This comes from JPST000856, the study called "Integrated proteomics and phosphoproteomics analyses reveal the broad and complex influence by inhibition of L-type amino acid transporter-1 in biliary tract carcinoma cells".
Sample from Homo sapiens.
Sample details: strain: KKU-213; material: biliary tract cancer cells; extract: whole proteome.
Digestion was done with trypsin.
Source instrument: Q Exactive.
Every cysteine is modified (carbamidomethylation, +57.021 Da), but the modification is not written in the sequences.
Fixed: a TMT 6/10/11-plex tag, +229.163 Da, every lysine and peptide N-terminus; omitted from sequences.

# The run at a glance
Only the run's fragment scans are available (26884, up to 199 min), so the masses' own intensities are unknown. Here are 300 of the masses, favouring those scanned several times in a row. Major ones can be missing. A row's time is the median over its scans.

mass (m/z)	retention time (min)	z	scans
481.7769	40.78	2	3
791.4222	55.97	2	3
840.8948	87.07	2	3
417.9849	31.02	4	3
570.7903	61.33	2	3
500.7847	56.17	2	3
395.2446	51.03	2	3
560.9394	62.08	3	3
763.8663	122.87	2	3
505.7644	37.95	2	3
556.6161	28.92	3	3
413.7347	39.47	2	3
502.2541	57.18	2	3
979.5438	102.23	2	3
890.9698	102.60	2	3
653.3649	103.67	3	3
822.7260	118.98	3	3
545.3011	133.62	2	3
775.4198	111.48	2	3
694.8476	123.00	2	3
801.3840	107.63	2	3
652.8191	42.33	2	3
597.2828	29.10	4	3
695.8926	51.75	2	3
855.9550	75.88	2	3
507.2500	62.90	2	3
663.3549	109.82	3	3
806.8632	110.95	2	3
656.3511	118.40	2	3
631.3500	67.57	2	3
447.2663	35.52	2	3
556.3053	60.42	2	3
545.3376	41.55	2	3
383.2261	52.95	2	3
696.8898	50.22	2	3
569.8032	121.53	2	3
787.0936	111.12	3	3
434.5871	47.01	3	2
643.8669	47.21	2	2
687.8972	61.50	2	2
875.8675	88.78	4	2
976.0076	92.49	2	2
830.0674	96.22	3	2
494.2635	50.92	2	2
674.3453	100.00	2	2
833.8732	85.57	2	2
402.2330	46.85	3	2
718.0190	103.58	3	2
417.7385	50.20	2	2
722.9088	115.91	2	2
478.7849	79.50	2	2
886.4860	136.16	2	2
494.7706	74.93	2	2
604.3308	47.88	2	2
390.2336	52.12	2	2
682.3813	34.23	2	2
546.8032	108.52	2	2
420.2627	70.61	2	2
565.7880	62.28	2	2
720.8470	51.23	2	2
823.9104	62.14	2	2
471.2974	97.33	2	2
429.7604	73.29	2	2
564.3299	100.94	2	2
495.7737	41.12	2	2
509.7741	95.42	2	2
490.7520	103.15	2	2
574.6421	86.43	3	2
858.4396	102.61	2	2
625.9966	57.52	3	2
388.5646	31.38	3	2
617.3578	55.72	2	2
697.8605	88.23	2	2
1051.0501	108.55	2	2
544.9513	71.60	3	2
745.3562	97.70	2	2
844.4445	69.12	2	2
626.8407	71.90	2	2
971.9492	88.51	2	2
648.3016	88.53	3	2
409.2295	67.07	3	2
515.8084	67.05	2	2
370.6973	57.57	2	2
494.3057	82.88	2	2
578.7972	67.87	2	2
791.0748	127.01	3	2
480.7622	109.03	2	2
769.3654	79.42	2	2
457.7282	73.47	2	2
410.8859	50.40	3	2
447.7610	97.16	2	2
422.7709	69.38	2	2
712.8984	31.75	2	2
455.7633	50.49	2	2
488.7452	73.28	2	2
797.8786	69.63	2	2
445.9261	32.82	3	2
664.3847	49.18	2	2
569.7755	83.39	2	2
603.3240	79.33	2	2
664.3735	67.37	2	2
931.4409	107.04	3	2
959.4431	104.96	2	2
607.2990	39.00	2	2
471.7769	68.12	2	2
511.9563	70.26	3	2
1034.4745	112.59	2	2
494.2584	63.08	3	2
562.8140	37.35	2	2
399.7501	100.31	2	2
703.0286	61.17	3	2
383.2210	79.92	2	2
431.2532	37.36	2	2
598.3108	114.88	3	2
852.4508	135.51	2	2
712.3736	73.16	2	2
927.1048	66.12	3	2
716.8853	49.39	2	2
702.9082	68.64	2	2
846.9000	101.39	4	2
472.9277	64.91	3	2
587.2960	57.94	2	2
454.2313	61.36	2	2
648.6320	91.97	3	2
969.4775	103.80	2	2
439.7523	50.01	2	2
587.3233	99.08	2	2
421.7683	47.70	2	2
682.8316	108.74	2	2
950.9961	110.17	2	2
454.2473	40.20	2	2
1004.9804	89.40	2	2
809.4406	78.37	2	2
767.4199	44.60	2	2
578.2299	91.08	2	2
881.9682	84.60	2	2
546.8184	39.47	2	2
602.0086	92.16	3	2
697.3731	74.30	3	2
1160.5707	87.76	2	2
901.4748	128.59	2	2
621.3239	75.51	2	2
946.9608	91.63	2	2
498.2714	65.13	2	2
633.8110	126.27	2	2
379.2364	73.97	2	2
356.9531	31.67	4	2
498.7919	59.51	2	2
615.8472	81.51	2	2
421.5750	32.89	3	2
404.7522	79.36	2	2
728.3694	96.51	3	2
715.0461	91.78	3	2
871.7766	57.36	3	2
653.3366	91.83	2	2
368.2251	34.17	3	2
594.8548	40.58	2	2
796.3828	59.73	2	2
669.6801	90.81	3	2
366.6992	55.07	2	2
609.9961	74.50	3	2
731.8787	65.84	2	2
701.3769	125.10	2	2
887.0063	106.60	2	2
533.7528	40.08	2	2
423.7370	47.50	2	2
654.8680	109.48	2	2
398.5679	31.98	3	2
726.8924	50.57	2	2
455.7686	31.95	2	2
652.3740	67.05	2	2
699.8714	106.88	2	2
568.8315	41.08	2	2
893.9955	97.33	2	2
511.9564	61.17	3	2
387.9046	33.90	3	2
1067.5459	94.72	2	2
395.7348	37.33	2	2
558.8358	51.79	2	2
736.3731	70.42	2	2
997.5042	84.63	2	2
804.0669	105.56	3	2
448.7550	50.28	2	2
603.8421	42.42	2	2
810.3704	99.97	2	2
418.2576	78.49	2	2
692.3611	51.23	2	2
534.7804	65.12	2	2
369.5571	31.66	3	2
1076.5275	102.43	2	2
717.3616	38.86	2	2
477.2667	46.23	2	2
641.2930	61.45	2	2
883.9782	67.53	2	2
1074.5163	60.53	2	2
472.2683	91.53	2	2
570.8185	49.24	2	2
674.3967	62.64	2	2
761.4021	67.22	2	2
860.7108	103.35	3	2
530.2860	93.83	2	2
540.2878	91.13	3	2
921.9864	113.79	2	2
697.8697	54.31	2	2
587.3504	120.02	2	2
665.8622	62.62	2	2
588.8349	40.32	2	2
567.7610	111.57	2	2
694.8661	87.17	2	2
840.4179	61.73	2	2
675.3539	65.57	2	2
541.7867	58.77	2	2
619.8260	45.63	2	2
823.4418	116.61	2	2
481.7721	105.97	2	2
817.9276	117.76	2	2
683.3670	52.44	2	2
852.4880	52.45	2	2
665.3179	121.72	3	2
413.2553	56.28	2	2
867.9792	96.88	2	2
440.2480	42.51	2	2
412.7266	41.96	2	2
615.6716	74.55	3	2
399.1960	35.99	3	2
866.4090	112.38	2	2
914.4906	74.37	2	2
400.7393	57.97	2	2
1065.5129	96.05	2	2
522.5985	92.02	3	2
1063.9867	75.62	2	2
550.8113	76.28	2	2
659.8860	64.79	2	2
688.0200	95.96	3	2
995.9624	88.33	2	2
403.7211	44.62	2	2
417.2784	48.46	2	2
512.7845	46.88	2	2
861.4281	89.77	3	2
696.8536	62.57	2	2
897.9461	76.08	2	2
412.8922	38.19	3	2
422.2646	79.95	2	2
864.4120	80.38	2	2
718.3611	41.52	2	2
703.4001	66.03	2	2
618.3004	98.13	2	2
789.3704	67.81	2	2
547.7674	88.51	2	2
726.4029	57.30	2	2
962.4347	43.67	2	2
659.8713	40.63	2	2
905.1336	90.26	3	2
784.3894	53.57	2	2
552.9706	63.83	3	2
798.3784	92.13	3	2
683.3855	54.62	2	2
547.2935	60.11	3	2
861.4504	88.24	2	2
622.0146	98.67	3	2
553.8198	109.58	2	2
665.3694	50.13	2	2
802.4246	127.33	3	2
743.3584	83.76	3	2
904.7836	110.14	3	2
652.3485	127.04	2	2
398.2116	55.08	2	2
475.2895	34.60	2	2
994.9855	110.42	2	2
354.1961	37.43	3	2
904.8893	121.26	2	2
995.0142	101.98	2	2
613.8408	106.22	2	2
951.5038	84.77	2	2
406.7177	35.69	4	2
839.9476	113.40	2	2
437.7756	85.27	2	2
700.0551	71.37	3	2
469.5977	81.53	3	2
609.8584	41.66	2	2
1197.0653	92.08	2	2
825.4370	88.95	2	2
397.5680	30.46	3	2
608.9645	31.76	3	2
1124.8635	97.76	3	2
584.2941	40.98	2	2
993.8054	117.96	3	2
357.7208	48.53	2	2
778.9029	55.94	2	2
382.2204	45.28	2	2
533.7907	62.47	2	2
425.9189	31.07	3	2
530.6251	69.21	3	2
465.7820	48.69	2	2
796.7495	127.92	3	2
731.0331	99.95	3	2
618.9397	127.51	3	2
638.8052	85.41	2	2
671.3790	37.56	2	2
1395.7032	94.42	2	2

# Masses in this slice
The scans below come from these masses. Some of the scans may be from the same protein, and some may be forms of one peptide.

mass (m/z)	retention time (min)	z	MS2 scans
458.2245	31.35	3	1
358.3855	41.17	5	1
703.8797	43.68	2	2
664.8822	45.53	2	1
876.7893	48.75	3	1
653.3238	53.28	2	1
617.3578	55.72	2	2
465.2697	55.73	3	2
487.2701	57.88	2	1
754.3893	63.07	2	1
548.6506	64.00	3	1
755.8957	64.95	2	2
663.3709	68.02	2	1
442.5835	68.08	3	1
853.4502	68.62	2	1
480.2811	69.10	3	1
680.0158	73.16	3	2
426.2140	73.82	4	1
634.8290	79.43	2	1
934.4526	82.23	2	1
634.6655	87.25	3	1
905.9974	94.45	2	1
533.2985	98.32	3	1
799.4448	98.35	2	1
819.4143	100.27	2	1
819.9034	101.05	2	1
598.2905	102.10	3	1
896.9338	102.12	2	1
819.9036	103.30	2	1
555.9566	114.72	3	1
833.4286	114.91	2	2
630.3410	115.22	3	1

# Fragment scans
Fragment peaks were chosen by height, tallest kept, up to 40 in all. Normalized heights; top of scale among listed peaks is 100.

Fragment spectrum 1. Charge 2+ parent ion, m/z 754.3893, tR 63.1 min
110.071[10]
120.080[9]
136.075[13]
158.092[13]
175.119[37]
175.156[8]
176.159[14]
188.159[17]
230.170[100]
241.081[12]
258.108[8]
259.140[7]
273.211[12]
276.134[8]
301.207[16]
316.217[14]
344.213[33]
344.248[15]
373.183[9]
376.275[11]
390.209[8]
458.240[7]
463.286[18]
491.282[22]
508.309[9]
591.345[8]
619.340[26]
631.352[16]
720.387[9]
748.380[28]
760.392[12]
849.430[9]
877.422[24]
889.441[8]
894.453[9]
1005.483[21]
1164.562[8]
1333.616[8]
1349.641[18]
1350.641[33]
Candidates:
1. NFQEEQINTR (confidence 99%)
What each peak is:
120.080  imm(F)
158.092  y1-NH3
175.119  y1
230.170  whole tag
258.108  internal QE
259.140  y2-NH3
276.134  internal FQ
316.217  a1
344.213  b1
373.183  y3-NH3
390.209  y3
463.286  a2
491.282  b2
591.345  a3
619.340  b3
631.352  y5
720.387  a4
748.380  b4
760.392  y6
849.430  a5
877.422  b5
889.441  y7
1005.483  b6
1164.562  y9

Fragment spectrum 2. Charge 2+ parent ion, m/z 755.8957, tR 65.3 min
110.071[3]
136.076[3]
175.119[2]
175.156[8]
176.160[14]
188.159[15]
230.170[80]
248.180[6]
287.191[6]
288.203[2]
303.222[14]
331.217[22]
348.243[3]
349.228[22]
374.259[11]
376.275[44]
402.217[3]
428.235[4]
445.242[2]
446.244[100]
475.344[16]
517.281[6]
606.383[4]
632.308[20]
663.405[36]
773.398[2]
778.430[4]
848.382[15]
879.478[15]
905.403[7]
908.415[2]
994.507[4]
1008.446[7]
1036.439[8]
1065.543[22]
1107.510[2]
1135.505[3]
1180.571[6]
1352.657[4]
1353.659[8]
Candidates:
1. TN(+0.98)ADTDGMVK (confidence 99%)
What each peak is:
230.170  whole tag
303.222  a1
331.217  b1
376.275  y1
428.235  b2-H2O
446.244  b2
475.344  y2
517.281  b3
606.383  y3
632.308  b4
663.405  y4
778.430  y5
848.382  b6
879.478  y6
905.403  b7
994.507  y7
1008.446  a8
1036.439  b8
1065.543  y8
1107.510  a9
1135.505  b9
1180.571  y9

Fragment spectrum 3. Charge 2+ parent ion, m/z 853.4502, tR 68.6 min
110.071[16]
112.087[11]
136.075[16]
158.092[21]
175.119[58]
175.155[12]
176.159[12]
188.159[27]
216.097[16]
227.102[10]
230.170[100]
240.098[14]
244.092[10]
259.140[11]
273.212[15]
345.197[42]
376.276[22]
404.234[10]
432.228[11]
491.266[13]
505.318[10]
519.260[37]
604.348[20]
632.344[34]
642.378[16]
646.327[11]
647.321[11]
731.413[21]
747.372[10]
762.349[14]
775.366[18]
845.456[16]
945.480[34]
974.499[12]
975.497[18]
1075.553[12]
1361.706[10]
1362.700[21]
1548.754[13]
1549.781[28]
Candidates:
1. DSSLVNEQSQITR (confidence 99%)
What each peak is:
112.087  imm(R-NH3)
158.092  y1-NH3
175.119  y1
216.097  internal QS
230.170  whole tag
244.092  internal NE
259.140  y2-NH3
345.197  b1
404.234  a2
432.228  b2
491.266  a3
519.260  b3
604.348  a4
632.344  b4
731.413  b5
845.456  b6
974.499  b7
1361.706  y12

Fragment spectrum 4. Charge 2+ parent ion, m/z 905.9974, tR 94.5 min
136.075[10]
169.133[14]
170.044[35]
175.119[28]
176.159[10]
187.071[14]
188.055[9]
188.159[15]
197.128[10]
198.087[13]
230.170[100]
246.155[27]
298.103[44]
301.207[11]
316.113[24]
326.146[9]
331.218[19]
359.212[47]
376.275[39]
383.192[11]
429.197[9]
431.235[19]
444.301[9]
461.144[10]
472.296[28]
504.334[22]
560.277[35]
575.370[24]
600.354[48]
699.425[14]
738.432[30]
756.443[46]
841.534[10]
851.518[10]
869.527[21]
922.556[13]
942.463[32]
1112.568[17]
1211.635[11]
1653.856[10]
Candidates:
1. ELQVGIPVADEAGQR (confidence 99%)
What each peak is:
169.133  internal PV-CO
175.119  y1
187.071  internal AD
197.128  internal PV
230.170  whole tag
298.103  internal ADE-H2O
316.113  internal ADE
331.218  a1
359.212  b1
383.192  internal PVAD
431.235  y4
444.301  a2
472.296  b2
560.277  y5
600.354  b3
699.425  b4
738.432  b5-H2O
756.443  b5
841.534  a6
851.518  b6-H2O
869.527  b6
942.463  y9
1112.568  y11
1211.635  y12

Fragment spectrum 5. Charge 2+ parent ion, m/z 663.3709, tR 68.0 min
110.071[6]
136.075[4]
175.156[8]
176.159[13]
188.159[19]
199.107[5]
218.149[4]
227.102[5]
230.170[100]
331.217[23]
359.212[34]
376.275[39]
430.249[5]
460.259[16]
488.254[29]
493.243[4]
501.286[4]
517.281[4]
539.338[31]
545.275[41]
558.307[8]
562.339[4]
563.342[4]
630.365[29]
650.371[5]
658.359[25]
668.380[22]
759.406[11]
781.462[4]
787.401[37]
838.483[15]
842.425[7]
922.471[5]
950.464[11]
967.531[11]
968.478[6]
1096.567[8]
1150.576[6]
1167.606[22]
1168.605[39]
Candidates:
1. EEGIEYK (confidence 99%)
What each peak is:
136.075  imm(Y)
230.170  whole tag
331.217  a1
359.212  b1
376.275  y1
460.259  a2
488.254  b2
517.281  a3
539.338  y2
545.275  b3
630.365  a4
650.371  y3-H2O
658.359  b4
668.380  y3
759.406  a5
781.462  y4
787.401  b5
838.483  y5
922.471  a6
950.464  b6
967.531  y6

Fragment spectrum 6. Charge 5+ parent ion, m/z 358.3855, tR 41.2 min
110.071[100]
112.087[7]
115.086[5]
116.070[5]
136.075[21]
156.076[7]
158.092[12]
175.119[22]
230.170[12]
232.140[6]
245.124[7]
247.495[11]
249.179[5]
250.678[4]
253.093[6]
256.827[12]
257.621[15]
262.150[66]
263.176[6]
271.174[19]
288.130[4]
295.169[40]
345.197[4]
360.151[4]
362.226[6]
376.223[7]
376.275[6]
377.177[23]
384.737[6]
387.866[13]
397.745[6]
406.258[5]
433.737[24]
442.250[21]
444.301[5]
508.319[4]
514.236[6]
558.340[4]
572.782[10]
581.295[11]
Candidates:
1. RRPEDYDIHN(+0.98)SR (confidence 99%)
What each peak is:
110.071  imm(H)
112.087  imm(R-NH3)
136.075  imm(Y)
158.092  y1-NH3
175.119  y1
230.170  whole tag
245.124  y2-NH3
253.093  internal HN(+0.98)
256.827  b4+++
257.621  y4++
262.150  y2
263.176  b2-NH3++
295.169  b5+++
360.151  y3-NH3
376.223  b4-NH3++
377.177  y3
384.737  b4++
387.866  b7+++
433.737  b5-NH3++
442.250  b5++
514.236  y4
572.782  b7-NH3++
581.295  b7++

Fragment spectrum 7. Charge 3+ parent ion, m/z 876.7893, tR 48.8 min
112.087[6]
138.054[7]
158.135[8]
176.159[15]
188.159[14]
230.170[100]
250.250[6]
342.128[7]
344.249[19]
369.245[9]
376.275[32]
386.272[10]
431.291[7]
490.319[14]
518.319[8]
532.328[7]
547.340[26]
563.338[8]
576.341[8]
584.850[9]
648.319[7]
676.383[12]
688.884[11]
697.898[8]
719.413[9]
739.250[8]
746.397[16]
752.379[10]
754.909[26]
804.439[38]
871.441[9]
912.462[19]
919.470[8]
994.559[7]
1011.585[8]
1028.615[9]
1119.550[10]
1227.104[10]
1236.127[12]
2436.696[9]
Candidates:
1. RLQQQQRPEDAEDGAEGGGK via the M+1 peak (confidence 90%)
What each peak is:
112.087  imm(R-NH3)
230.170  whole tag
342.128  internal PED
376.275  y1
386.272  b1
490.319  y3
547.340  y4
676.383  y5
688.884  b9-NH3++
746.397  b10-NH3++
754.909  b10++
804.439  y7
912.462  b13++
919.470  y8
994.559  b6-NH3
1011.585  b6
1119.550  y10

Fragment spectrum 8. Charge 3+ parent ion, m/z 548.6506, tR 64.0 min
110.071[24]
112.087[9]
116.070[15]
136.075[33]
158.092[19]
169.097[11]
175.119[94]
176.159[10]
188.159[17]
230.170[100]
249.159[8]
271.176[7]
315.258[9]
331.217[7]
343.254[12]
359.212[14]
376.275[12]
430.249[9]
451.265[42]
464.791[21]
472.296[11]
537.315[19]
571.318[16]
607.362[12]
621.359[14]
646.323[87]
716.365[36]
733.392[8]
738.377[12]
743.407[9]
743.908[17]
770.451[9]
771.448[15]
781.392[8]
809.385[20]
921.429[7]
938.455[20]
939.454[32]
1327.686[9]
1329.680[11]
Candidates:
1. LEEDKPAVER (confidence 99%)
What each peak is:
112.087  imm(R-NH3)
158.092  y1-NH3
175.119  y1
230.170  whole tag
315.258  a1
343.254  b1
464.791  y6++
472.296  b2
537.315  b5++
571.318  y5
621.359  b7++
716.365  b4

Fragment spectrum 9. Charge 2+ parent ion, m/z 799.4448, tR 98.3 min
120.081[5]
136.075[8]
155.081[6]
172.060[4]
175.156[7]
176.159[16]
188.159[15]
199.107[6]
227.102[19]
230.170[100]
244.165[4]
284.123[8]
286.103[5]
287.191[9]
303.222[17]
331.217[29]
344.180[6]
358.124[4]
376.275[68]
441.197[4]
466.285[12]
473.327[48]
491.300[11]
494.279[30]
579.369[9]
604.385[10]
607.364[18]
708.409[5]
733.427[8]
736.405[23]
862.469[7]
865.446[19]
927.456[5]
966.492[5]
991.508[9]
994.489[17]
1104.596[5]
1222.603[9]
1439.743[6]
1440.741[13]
Candidates:
1. TYLEEELDK (confidence 90%)
What each peak is:
136.075  imm(Y)
230.170  whole tag
303.222  a1
331.217  b1
376.275  y1
466.285  a2
491.300  y2
494.279  b2
579.369  a3
604.385  y3
607.364  b3
708.409  a4
733.427  y4
736.405  b4
862.469  y5
865.446  b5
966.492  a6
991.508  y6
994.489  b6
1104.596  y7
1222.603  b8

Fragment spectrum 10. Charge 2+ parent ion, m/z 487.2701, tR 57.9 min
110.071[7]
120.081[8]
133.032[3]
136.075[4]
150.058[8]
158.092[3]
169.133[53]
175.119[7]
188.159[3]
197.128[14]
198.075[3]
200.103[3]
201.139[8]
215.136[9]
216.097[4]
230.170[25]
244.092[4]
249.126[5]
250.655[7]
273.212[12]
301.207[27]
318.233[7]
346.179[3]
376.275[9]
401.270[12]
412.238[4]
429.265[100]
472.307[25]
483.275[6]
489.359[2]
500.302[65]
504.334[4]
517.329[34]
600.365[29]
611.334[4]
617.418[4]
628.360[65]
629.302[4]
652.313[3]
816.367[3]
Candidates:
1. AQAQPVM (confidence 99%)
What each peak is:
150.058  y1
169.133  internal PV-CO
197.128  internal PV
200.103  internal QA
230.170  whole tag
249.126  y2
273.212  a1
301.207  b1
346.179  y3
401.270  a2
412.238  b2-NH3
429.265  b2
472.307  a3
483.275  b3-NH3
500.302  b3
600.365  a4
611.334  b4-NH3
628.360  b4

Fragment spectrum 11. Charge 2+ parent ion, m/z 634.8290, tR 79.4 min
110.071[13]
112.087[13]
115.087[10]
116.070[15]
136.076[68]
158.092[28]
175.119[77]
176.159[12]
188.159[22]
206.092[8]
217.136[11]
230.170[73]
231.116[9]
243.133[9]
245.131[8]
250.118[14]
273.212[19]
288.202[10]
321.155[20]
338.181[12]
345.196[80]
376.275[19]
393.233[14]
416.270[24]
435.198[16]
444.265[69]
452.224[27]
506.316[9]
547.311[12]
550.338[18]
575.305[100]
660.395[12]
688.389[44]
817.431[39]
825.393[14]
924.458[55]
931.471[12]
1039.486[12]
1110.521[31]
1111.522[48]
Candidates:
1. DVMLENYR (confidence 99%)
What each peak is:
112.087  imm(R-NH3)
136.076  imm(Y)
158.092  y1-NH3
175.119  y1
217.136  internal ML-CO
230.170  whole tag
231.116  internal VM
243.133  internal LE
245.131  internal ML
321.155  y2-NH3
338.181  y2
345.196  b1
416.270  a2
435.198  y3-NH3
444.265  b2
452.224  y3
547.311  a3
575.305  b3
660.395  a4
688.389  b4
817.431  b5
825.393  y6
924.458  y7
931.471  b6

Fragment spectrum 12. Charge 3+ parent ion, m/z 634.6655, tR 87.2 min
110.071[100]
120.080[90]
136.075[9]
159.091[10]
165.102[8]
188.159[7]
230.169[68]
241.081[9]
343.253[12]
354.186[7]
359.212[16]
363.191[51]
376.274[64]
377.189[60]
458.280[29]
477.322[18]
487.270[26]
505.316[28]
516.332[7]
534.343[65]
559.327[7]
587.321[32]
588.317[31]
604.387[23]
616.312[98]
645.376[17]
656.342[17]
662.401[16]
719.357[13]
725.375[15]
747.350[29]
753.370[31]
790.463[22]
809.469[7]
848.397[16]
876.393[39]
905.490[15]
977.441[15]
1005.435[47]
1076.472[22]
Candidates:
1. EQEHMIN(+0.98)WVEK (confidence 99%)
What each peak is:
110.071  imm(H)
159.091  imm(W)
230.169  whole tag
359.212  b1
376.274  y1
377.189  b4++
487.270  b2
505.316  y2
588.317  a3
604.387  y3
616.312  b3
725.375  a4
753.370  b4
790.463  y4
905.490  y5

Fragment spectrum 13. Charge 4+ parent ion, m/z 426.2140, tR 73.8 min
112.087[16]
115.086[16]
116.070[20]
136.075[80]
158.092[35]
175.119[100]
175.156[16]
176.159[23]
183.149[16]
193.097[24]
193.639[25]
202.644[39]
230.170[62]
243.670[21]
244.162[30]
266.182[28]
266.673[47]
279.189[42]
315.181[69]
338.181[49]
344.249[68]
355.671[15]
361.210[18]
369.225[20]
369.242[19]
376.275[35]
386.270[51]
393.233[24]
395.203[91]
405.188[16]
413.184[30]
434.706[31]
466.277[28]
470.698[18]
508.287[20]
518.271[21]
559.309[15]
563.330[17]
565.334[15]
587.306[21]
Candidates: unidentified

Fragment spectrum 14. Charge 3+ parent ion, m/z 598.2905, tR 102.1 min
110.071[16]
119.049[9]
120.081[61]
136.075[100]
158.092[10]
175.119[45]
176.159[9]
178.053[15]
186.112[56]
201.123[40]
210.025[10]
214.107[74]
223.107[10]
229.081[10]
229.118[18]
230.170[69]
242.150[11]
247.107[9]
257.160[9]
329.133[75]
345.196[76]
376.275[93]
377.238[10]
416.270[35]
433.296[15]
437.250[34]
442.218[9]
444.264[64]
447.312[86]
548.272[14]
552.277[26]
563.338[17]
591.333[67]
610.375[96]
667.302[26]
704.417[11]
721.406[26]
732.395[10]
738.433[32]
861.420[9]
Candidates:
1. DVFLN(+0.98)GSYN(+0.98)DYVR (confidence 95%)
What each peak is:
120.081  imm(F)
136.075  imm(Y)
158.092  y1-NH3
175.119  y1
201.123  internal LN(+0.98)-CO
229.118  internal LN(+0.98)
230.170  whole tag
257.160  y2-NH3
345.196  b1
416.270  a2
437.250  y3
444.264  b2
552.277  y4
563.338  a3
591.333  b3
667.302  y5
704.417  b4

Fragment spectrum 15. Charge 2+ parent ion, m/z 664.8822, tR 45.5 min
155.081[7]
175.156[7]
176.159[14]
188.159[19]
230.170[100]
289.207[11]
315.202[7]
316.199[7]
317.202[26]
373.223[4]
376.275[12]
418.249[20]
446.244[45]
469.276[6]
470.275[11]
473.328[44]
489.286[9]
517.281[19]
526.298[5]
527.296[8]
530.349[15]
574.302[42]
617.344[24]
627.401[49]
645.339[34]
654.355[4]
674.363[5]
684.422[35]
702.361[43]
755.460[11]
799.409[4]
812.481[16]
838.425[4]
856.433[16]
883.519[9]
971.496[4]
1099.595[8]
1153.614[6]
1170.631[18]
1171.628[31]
Candidates:
1. SEAGAGPGPK (confidence 99%)
What each peak is:
155.081  internal GP
230.170  whole tag
289.207  a1
317.202  b1
376.275  y1
418.249  a2
446.244  b2
473.328  y2
489.286  a3
517.281  b3
530.349  y3
574.302  b4
617.344  a5
627.401  y4
645.339  b5
674.363  a6
684.422  y5
702.361  b6
755.460  y6
799.409  b7
812.481  y7
838.425  b8-H2O
856.433  b8
883.519  y8

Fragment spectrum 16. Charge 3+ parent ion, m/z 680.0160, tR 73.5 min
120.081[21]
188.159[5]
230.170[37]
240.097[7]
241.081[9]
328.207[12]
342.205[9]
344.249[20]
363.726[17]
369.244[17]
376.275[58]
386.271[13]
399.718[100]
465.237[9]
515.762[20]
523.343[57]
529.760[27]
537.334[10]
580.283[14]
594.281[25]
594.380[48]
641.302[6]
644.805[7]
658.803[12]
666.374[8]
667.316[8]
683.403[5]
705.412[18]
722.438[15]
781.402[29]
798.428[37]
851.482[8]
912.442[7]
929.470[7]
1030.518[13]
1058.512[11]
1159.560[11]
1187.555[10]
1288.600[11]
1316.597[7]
Candidates:
1. RPAEDMEEEQAFK (confidence 99%)
What each peak is:
120.081  imm(F)
230.170  whole tag
342.205  b4++
376.275  y1
386.271  b1
399.718  b5++
465.237  b6++
523.343  y2
529.760  b7++
537.334  b3-NH3
594.281  b8++
594.380  y3
658.803  b9++
666.374  b4-NH3
683.403  b4
705.412  y4-NH3
722.438  y4
781.402  b5-NH3
798.428  b5
851.482  y5
912.442  b6-NH3
929.470  b6
1030.518  a7
1058.512  b7
1159.560  a8
1187.555  b8
1288.600  a9
1316.597  b9

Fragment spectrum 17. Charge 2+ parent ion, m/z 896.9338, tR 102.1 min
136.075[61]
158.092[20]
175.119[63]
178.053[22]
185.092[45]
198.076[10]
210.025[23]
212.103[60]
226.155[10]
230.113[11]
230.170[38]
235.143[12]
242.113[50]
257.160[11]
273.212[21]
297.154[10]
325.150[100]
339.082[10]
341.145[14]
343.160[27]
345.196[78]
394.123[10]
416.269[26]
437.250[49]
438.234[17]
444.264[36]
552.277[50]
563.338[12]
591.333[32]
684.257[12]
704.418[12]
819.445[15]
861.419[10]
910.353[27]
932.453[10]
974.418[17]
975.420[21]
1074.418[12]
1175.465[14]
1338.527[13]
Same neutral mass as scan 14, at another charge and at about the same time. Shared peaks include that scan's b1, b2, b3, b4, y1, y3 and y4.
Candidates:
1. DVFLN(+0.98)GSYN(+0.98)DYVR (confidence 99%)
What each peak is:
136.075  imm(Y)
158.092  y1-NH3
175.119  y1
230.170  whole tag
257.160  y2-NH3
345.196  b1
394.123  internal YN(+0.98)D
416.269  a2
437.250  y3
444.264  b2
552.277  y4
563.338  a3
591.333  b3
704.418  b4
819.445  b5
974.418  y8

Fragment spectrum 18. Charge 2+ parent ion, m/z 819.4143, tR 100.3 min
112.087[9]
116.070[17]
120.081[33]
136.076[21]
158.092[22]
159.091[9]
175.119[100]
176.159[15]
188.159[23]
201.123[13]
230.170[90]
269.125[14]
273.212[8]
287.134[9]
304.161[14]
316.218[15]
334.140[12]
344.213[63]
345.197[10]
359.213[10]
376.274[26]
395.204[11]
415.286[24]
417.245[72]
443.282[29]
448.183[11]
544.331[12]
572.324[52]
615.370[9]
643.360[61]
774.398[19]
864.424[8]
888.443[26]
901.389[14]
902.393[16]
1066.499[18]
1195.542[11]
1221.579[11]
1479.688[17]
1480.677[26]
Candidates:
1. NVEAMNFADIER (confidence 99%)
What each peak is:
112.087  imm(R-NH3)
120.081  imm(F)
158.092  y1-NH3
175.119  y1
230.170  whole tag
287.134  y2-NH3
304.161  y2
316.218  a1
334.140  internal FAD
344.213  b1
415.286  a2
417.245  y3
443.282  b2
448.183  internal NFAD
544.331  a3
572.324  b3
615.370  a4
643.360  b4
774.398  b5
864.424  y7
888.443  b6
1066.499  y9
1195.542  y10
1221.579  b9

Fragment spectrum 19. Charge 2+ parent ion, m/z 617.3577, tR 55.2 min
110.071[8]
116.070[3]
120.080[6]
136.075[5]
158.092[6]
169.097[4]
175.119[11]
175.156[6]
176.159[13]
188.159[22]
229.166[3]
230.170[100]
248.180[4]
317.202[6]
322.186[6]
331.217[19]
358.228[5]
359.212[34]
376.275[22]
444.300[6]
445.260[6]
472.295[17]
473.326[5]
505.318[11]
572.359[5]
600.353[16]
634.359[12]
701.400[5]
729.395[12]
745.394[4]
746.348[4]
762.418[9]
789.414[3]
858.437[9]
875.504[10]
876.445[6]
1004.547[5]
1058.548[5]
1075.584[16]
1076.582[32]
Candidates:
1. EIAGEEK (confidence 98%)
What each peak is:
230.170  whole tag
331.217  a1
359.212  b1
376.275  y1
444.300  a2
472.295  b2
505.318  y2
572.359  a4
600.353  b4
634.359  y3
701.400  a5
729.395  b5
745.394  y5-NH3
762.418  y5
858.437  b6
875.504  y6

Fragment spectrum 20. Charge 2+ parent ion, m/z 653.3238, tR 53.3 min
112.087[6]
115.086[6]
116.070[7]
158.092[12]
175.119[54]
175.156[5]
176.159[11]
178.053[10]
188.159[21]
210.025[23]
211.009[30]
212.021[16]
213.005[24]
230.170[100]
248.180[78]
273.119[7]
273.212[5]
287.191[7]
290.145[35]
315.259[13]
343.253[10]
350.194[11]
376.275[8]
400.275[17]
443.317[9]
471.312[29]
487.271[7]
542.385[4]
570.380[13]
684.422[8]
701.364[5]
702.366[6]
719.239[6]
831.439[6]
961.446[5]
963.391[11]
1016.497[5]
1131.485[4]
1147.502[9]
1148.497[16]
Candidates:
1. IGAVNCGDDR (confidence 99%)
What each peak is:
112.087  imm(R-NH3)
158.092  y1-NH3
175.119  y1
230.170  whole tag
273.119  y2-NH3
290.145  y2
315.259  a1
343.253  b1
400.275  b2
443.317  a3
471.312  b3
542.385  a4
570.380  b4
684.422  b5
719.239  y6-NH3
963.391  y9
1016.497  b8

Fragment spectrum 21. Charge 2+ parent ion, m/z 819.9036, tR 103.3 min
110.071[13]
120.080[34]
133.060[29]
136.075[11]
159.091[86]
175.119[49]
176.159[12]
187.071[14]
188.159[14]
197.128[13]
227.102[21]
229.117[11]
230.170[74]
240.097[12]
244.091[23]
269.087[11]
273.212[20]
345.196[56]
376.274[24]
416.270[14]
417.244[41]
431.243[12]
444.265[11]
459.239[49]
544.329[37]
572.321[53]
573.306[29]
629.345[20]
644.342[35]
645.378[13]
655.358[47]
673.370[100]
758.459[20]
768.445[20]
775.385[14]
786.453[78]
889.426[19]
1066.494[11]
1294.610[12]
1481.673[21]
Against scan 18, this peptide measures about 0.98 Da heavier. Shared peaks include scan 18's y1, y3 and y9. Moved by the same mass: that scan's b1 to 345.196, b2 to 444.265, b3 to 573.306, b4 to 644.342, b5 to 775.385.
Candidates:
1. N(+0.98)VEAMNFADIER (confidence 99%)
What each peak is:
120.080  imm(F)
175.119  y1
230.170  whole tag
345.196  b1
416.270  a2
417.244  y3
444.265  b2
573.306  b3
644.342  b4
775.385  b5
889.426  b6
1066.494  y9
1294.610  y11

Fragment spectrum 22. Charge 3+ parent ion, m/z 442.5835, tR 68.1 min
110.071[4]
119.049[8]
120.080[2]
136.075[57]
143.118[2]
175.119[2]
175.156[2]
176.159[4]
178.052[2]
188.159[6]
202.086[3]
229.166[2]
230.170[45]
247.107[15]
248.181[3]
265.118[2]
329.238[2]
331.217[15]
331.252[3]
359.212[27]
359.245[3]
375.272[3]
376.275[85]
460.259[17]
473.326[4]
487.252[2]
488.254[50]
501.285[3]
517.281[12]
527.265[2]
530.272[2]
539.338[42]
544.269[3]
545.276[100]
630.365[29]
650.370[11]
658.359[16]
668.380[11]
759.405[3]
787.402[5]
Same neutral mass as scan 5, in a different charge state and at about the same time. The peaks in common include scan 5's b1, b2, b3, b4, b5, y1, y2 and y3.
Candidates:
1. EEGIEYK (confidence 99%)
What each peak is:
136.075  imm(Y)
230.170  whole tag
331.217  a1
359.212  b1
359.245  y1-NH3
376.275  y1
460.259  a2
488.254  b2
517.281  a3
527.265  b3-H2O
539.338  y2
545.276  b3
630.365  a4
650.370  y3-H2O
658.359  b4
668.380  y3
759.405  a5
787.402  b5

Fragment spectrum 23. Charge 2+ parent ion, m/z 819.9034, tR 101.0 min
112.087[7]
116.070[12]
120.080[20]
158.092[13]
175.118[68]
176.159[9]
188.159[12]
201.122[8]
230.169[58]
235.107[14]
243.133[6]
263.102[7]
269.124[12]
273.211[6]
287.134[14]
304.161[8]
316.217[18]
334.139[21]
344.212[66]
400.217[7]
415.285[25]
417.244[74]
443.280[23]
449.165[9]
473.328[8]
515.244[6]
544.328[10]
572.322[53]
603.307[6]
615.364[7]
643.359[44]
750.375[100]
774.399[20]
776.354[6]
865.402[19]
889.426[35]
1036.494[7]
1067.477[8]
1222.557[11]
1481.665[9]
The same precursor as scan 21, but 2 min earlier. A modification may sit on another residue here, which would move the fragments between the two sites. Recurring here: that scan's b6, y1 and y3.
Candidates:
1. NVEAMN(+0.98)FADIER (confidence 99%)
What each peak is:
112.087  imm(R-NH3)
120.080  imm(F)
158.092  y1-NH3
175.118  y1
230.169  whole tag
235.107  internal N(+0.98)F-CO
243.133  internal IE
263.102  internal N(+0.98)F
287.134  y2-NH3
304.161  y2
316.217  a1
334.139  internal N(+0.98)FA
344.212  b1
400.217  y3-NH3
415.285  a2
417.244  y3
443.280  b2
449.165  internal N(+0.98)FAD
515.244  y4-NH3
544.328  a3
572.322  b3
603.307  y5
615.364  a4
643.359  b4
750.375  y6
774.399  b5
865.402  y7
889.426  b6
1036.494  b7
1067.477  y9
1222.557  b9

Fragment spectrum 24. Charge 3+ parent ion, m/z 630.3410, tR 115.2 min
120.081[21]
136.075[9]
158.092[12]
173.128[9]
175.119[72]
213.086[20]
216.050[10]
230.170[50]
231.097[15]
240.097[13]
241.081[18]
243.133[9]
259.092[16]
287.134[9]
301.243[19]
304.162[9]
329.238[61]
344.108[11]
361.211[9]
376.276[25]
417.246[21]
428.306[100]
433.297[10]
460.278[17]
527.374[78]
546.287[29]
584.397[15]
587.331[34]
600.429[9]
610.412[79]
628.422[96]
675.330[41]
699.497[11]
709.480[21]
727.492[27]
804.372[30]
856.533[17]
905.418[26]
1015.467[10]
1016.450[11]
Candidates:
1. VVVTVEQTEEELER (confidence 99%)
What each peak is:
158.092  y1-NH3
175.119  y1
213.086  internal TE-H2O
230.170  whole tag
231.097  internal TE
241.081  internal EE-H2O
243.133  internal EL
259.092  internal EE
287.134  y2-NH3
301.243  a1
304.162  y2
329.238  b1
417.246  y3
428.306  b2
527.374  b3
546.287  y4
600.429  a4
610.412  b4-H2O
628.422  b4
675.330  y5
699.497  a5
709.480  b5-H2O
727.492  b5
804.372  y6
856.533  b6
905.418  y7
1015.467  y8-H2O
1016.450  y8-NH3

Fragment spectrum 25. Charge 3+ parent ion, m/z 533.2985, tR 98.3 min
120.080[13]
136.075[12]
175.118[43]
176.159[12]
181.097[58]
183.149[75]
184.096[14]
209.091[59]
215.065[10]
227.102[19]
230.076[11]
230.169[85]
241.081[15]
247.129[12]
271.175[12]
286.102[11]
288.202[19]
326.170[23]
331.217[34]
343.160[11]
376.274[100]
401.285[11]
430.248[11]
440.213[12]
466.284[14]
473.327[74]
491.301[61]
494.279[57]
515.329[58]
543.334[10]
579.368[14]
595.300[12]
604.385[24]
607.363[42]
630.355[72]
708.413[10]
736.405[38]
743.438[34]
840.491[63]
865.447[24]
Same neutral mass as scan 9, at another charge and at about the same time. Shared peaks include that scan's b1, b2, b3, b4, b5, y1, y2 and y3.
Candidates:
1. TYLEEELDK (confidence 90%)
What each peak is:
136.075  imm(Y)
230.169  whole tag
331.217  b1
376.274  y1
466.284  a2
491.301  y2
494.279  b2
579.368  a3
604.385  y3
607.363  b3
708.413  a4
736.405  b4
865.447  b5

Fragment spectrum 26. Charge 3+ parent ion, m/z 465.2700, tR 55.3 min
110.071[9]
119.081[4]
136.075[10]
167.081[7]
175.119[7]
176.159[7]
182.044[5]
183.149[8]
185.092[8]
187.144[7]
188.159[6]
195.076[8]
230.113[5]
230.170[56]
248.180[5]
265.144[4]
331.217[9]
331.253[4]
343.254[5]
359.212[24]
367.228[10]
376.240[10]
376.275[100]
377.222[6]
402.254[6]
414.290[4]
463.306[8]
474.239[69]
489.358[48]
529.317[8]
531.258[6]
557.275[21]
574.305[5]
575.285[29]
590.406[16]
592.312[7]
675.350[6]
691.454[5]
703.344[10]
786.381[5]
Candidates:
1. EN(+0.98)TQTTIK (confidence 99%)
What each peak is:
230.113  internal TQ
230.170  whole tag
331.217  a1
359.212  b1
376.275  y1
474.239  b2
489.358  y2
557.275  b3-H2O
575.285  b3
590.406  y3
675.350  a4
691.454  y4
703.344  b4
786.381  b5-H2O

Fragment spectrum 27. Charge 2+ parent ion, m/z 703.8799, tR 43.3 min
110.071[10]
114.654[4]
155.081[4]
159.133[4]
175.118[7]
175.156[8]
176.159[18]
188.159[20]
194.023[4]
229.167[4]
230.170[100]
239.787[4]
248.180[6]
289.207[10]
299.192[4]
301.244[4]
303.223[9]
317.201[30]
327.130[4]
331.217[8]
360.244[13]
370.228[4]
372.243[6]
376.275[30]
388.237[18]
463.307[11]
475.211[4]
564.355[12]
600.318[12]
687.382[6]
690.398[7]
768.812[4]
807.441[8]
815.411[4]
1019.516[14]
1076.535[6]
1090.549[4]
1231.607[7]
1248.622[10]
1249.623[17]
Candidates:
1. SAPDNETSK (confidence 99%)
What each peak is:
230.170  whole tag
289.207  a1
317.201  b1
327.130  internal PDN
360.244  a2
370.228  b2-H2O
376.275  y1
388.237  b2
463.307  y2
564.355  y3
600.318  b4
807.441  y5
1019.516  y7
1090.549  y8

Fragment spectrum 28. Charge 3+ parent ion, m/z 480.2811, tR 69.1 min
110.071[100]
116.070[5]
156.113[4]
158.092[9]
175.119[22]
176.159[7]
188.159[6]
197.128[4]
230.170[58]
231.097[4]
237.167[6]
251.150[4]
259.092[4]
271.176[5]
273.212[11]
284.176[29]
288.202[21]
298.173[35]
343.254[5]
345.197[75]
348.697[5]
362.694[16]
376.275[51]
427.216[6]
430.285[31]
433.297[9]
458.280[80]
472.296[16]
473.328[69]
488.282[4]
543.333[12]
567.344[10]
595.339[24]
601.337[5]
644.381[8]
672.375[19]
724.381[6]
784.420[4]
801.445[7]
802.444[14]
Candidates:
1. DIHEELPK (confidence 99%)
What each peak is:
110.071  imm(H)
230.170  whole tag
231.097  internal EE-CO
237.167  y2++
251.150  internal IH
259.092  internal EE
298.173  b3++
345.197  b1
362.694  b4++
376.275  y1
427.216  b5++
430.285  a2
458.280  b2
473.328  y2
567.344  a3
595.339  b3
724.381  b4

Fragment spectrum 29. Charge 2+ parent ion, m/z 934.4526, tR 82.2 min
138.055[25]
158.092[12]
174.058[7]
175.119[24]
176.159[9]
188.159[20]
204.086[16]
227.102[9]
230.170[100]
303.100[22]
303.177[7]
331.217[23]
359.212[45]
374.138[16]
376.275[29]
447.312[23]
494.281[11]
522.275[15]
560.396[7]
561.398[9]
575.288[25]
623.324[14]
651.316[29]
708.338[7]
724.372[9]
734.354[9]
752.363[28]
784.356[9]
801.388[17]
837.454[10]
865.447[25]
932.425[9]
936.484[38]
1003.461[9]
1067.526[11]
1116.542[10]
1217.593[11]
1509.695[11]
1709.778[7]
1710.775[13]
Candidates:
1. EYETLAMPEGSQAGR (confidence 99%)
What each peak is:
158.092  y1-NH3
175.119  y1
227.102  internal PE
230.170  whole tag
303.177  y3
331.217  a1
359.212  b1
494.281  a2
522.275  b2
575.288  y6
623.324  a3
651.316  b3
724.372  a4
734.354  b4-H2O
752.363  b4
784.356  y8-NH3
801.388  y8
837.454  a5
865.447  b5
932.425  y9
936.484  b6
1003.461  y10
1067.526  b7
1116.542  y11
1217.593  y12
1509.695  y14

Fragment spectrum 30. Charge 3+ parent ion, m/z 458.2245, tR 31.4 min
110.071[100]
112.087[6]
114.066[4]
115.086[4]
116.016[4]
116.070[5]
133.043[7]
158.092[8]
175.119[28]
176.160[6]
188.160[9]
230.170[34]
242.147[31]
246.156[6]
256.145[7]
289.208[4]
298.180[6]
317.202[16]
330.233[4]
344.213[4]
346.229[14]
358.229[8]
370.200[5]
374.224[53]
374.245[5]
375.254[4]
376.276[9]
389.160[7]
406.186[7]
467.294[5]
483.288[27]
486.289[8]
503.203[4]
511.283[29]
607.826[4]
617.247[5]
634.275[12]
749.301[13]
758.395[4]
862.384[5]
Candidates:
1. SGHLDNNCAR (confidence 99%)
What each peak is:
110.071  imm(H)
112.087  imm(R-NH3)
133.043  imm(C(cam))
158.092  y1-NH3
175.119  y1
230.170  whole tag
246.156  y2
256.145  b3++
289.208  a1
317.202  b1
346.229  a2
370.200  b5++
374.224  b2
389.160  y3-NH3
406.186  y3
483.288  a3
503.203  y4-NH3
511.283  b3
617.247  y5-NH3
634.275  y5
749.301  y6
862.384  y7

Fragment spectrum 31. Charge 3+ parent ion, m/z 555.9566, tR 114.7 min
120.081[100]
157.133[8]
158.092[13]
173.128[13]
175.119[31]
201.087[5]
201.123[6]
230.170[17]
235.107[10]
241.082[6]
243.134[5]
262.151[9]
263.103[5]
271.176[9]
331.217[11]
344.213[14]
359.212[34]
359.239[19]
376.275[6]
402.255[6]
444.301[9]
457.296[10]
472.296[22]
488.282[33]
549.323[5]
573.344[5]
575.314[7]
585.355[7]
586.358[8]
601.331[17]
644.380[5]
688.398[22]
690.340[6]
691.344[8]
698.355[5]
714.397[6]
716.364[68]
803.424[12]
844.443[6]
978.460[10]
Candidates:
1. EIEDFDSLEALR (confidence 99%)
What each peak is:
120.081  imm(F)
158.092  y1-NH3
173.128  internal SL-CO
175.119  y1
201.087  internal EA
201.123  internal SL
230.170  whole tag
235.107  internal DF-CO
243.134  internal IE
263.103  internal DF
271.176  y2-NH3
331.217  a1
359.212  b1
359.239  y3
444.301  a2
472.296  b2
488.282  y4
573.344  a3
688.398  y6
698.355  b4-H2O
716.364  b4
803.424  y7
978.460  b6

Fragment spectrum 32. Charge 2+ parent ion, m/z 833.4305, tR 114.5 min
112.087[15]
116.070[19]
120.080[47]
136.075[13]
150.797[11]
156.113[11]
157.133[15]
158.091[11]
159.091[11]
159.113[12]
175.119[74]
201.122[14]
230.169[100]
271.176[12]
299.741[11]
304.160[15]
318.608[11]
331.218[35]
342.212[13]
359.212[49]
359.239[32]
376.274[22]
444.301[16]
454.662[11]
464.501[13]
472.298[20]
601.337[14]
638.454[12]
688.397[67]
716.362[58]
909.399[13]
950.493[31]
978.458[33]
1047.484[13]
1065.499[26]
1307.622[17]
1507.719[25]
The same neutral mass as scan 31, in a different charge state and at about the same time. Shared peaks include that scan's b1, b2, b4, b6, y1, y3 and y6.
Candidates:
1. EIEDFDSLEALR (confidence 99%)
What each peak is:
112.087  imm(R-NH3)
120.080  imm(F)
158.091  y1-NH3
175.119  y1
201.122  internal SL
230.169  whole tag
271.176  y2-NH3
331.218  a1
342.212  y3-NH3
359.212  b1
359.239  y3
444.301  a2
472.298  b2
601.337  b3
688.397  y6
716.362  b4
950.493  y8
978.458  b6
1047.484  b7-H2O
1065.499  b7
1307.622  b9

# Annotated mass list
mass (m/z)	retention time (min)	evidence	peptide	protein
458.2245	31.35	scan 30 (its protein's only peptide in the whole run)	SGHLDNNCAR	JAG2 (rests on one peptide)
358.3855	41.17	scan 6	RRPEDYDIHN(+0.98)SR	YTHDC1
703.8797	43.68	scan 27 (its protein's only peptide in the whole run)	SAPDNETSK	CSPP1 (rests on one peptide)
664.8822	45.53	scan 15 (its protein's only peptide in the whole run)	SEAGAGPGPK	IMUP (rests on one peptide)
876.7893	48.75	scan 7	RLQQQQRPEDAEDGAEGGGK via the M+1 peak	NSUN2
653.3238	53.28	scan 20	IGAVNCGDDR	DNAJC10
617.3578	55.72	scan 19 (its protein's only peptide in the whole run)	EIAGEEK	COL6A6 (rests on one peptide)
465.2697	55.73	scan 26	EN(+0.98)TQTTIK	HNRNPK
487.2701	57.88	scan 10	AQAQPVM	ATP5PB
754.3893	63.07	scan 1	NFQEEQINTR	DNAJC10
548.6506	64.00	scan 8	LEEDKPAVER	UTP18
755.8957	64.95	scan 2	TN(+0.98)ADTDGMVK	DLD
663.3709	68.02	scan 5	EEGIEYK	DLD
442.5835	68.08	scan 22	EEGIEYK	DLD
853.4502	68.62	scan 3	DSSLVNEQSQITR	TTF1
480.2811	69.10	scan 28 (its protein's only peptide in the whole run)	DIHEELPK	GNL3 (rests on one peptide)
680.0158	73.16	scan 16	RPAEDMEEEQAFK	HNRNPK
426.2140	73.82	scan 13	no label	-
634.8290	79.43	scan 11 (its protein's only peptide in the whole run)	DVMLENYR	ZNF445 (or a close relative) (rests on one peptide)
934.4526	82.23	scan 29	EYETLAMPEGSQAGR	TTF1
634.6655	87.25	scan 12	EQEHMIN(+0.98)WVEK	ATP5PB
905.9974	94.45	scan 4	ELQVGIPVADEAGQR	SFXN3
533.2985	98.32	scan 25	TYLEEELDK	KYNU
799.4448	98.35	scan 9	TYLEEELDK	KYNU
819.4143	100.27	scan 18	NVEAMNFADIER	DLST
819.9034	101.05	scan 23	NVEAMN(+0.98)FADIER	DLST
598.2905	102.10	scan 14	DVFLN(+0.98)GSYN(+0.98)DYVR	YTHDC1
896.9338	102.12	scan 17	DVFLN(+0.98)GSYN(+0.98)DYVR	YTHDC1
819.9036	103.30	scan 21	N(+0.98)VEAMNFADIER	DLST
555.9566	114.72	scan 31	EIEDFDSLEALR	RANGAP1
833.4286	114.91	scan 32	EIEDFDSLEALR	RANGAP1
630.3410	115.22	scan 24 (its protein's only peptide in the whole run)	VVVTVEQTEEELER	SPTLC1 (rests on one peptide)

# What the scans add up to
- Scans 1 and 20: 2 peptides of DnaJ homolog subfamily C member 10 (DNAJC10, Q8IXB1). These scans cover residues 181-190 and 757-766 of its 793 residues.
- Scans 2, 5 and 22: 2 peptides of Dihydrolipoyl dehydrogenase, mitochondrial (DLD, P09622). These scans cover residues 411-417 and 431-440 of its 509 residues.
- Scans 3 and 29: 2 peptides of Transcription termination factor 1 (TTF1, Q15361). These scans cover residues 39-51 and 230-244 of its 905 residues.
- Scans 6, 14 and 17: 2 peptides of YTH domain-containing protein 1 (YTHDC1, Q96MU7). These scans cover residues 535-546 and 582-594 of its 727 residues.
- Scans 10 and 12: 2 peptides of ATP synthase peripheral stalk subunit b, mitochondrial (ATP5PB, P24539). These scans cover residues 211-221 and 250-256 of its 256 residues.
- Scans 16 and 26: 2 peptides of Heterogeneous nuclear ribonucleoprotein K (HNRNPK, P61978). These scans cover residues 22-34 and 172-179 of its 463 residues.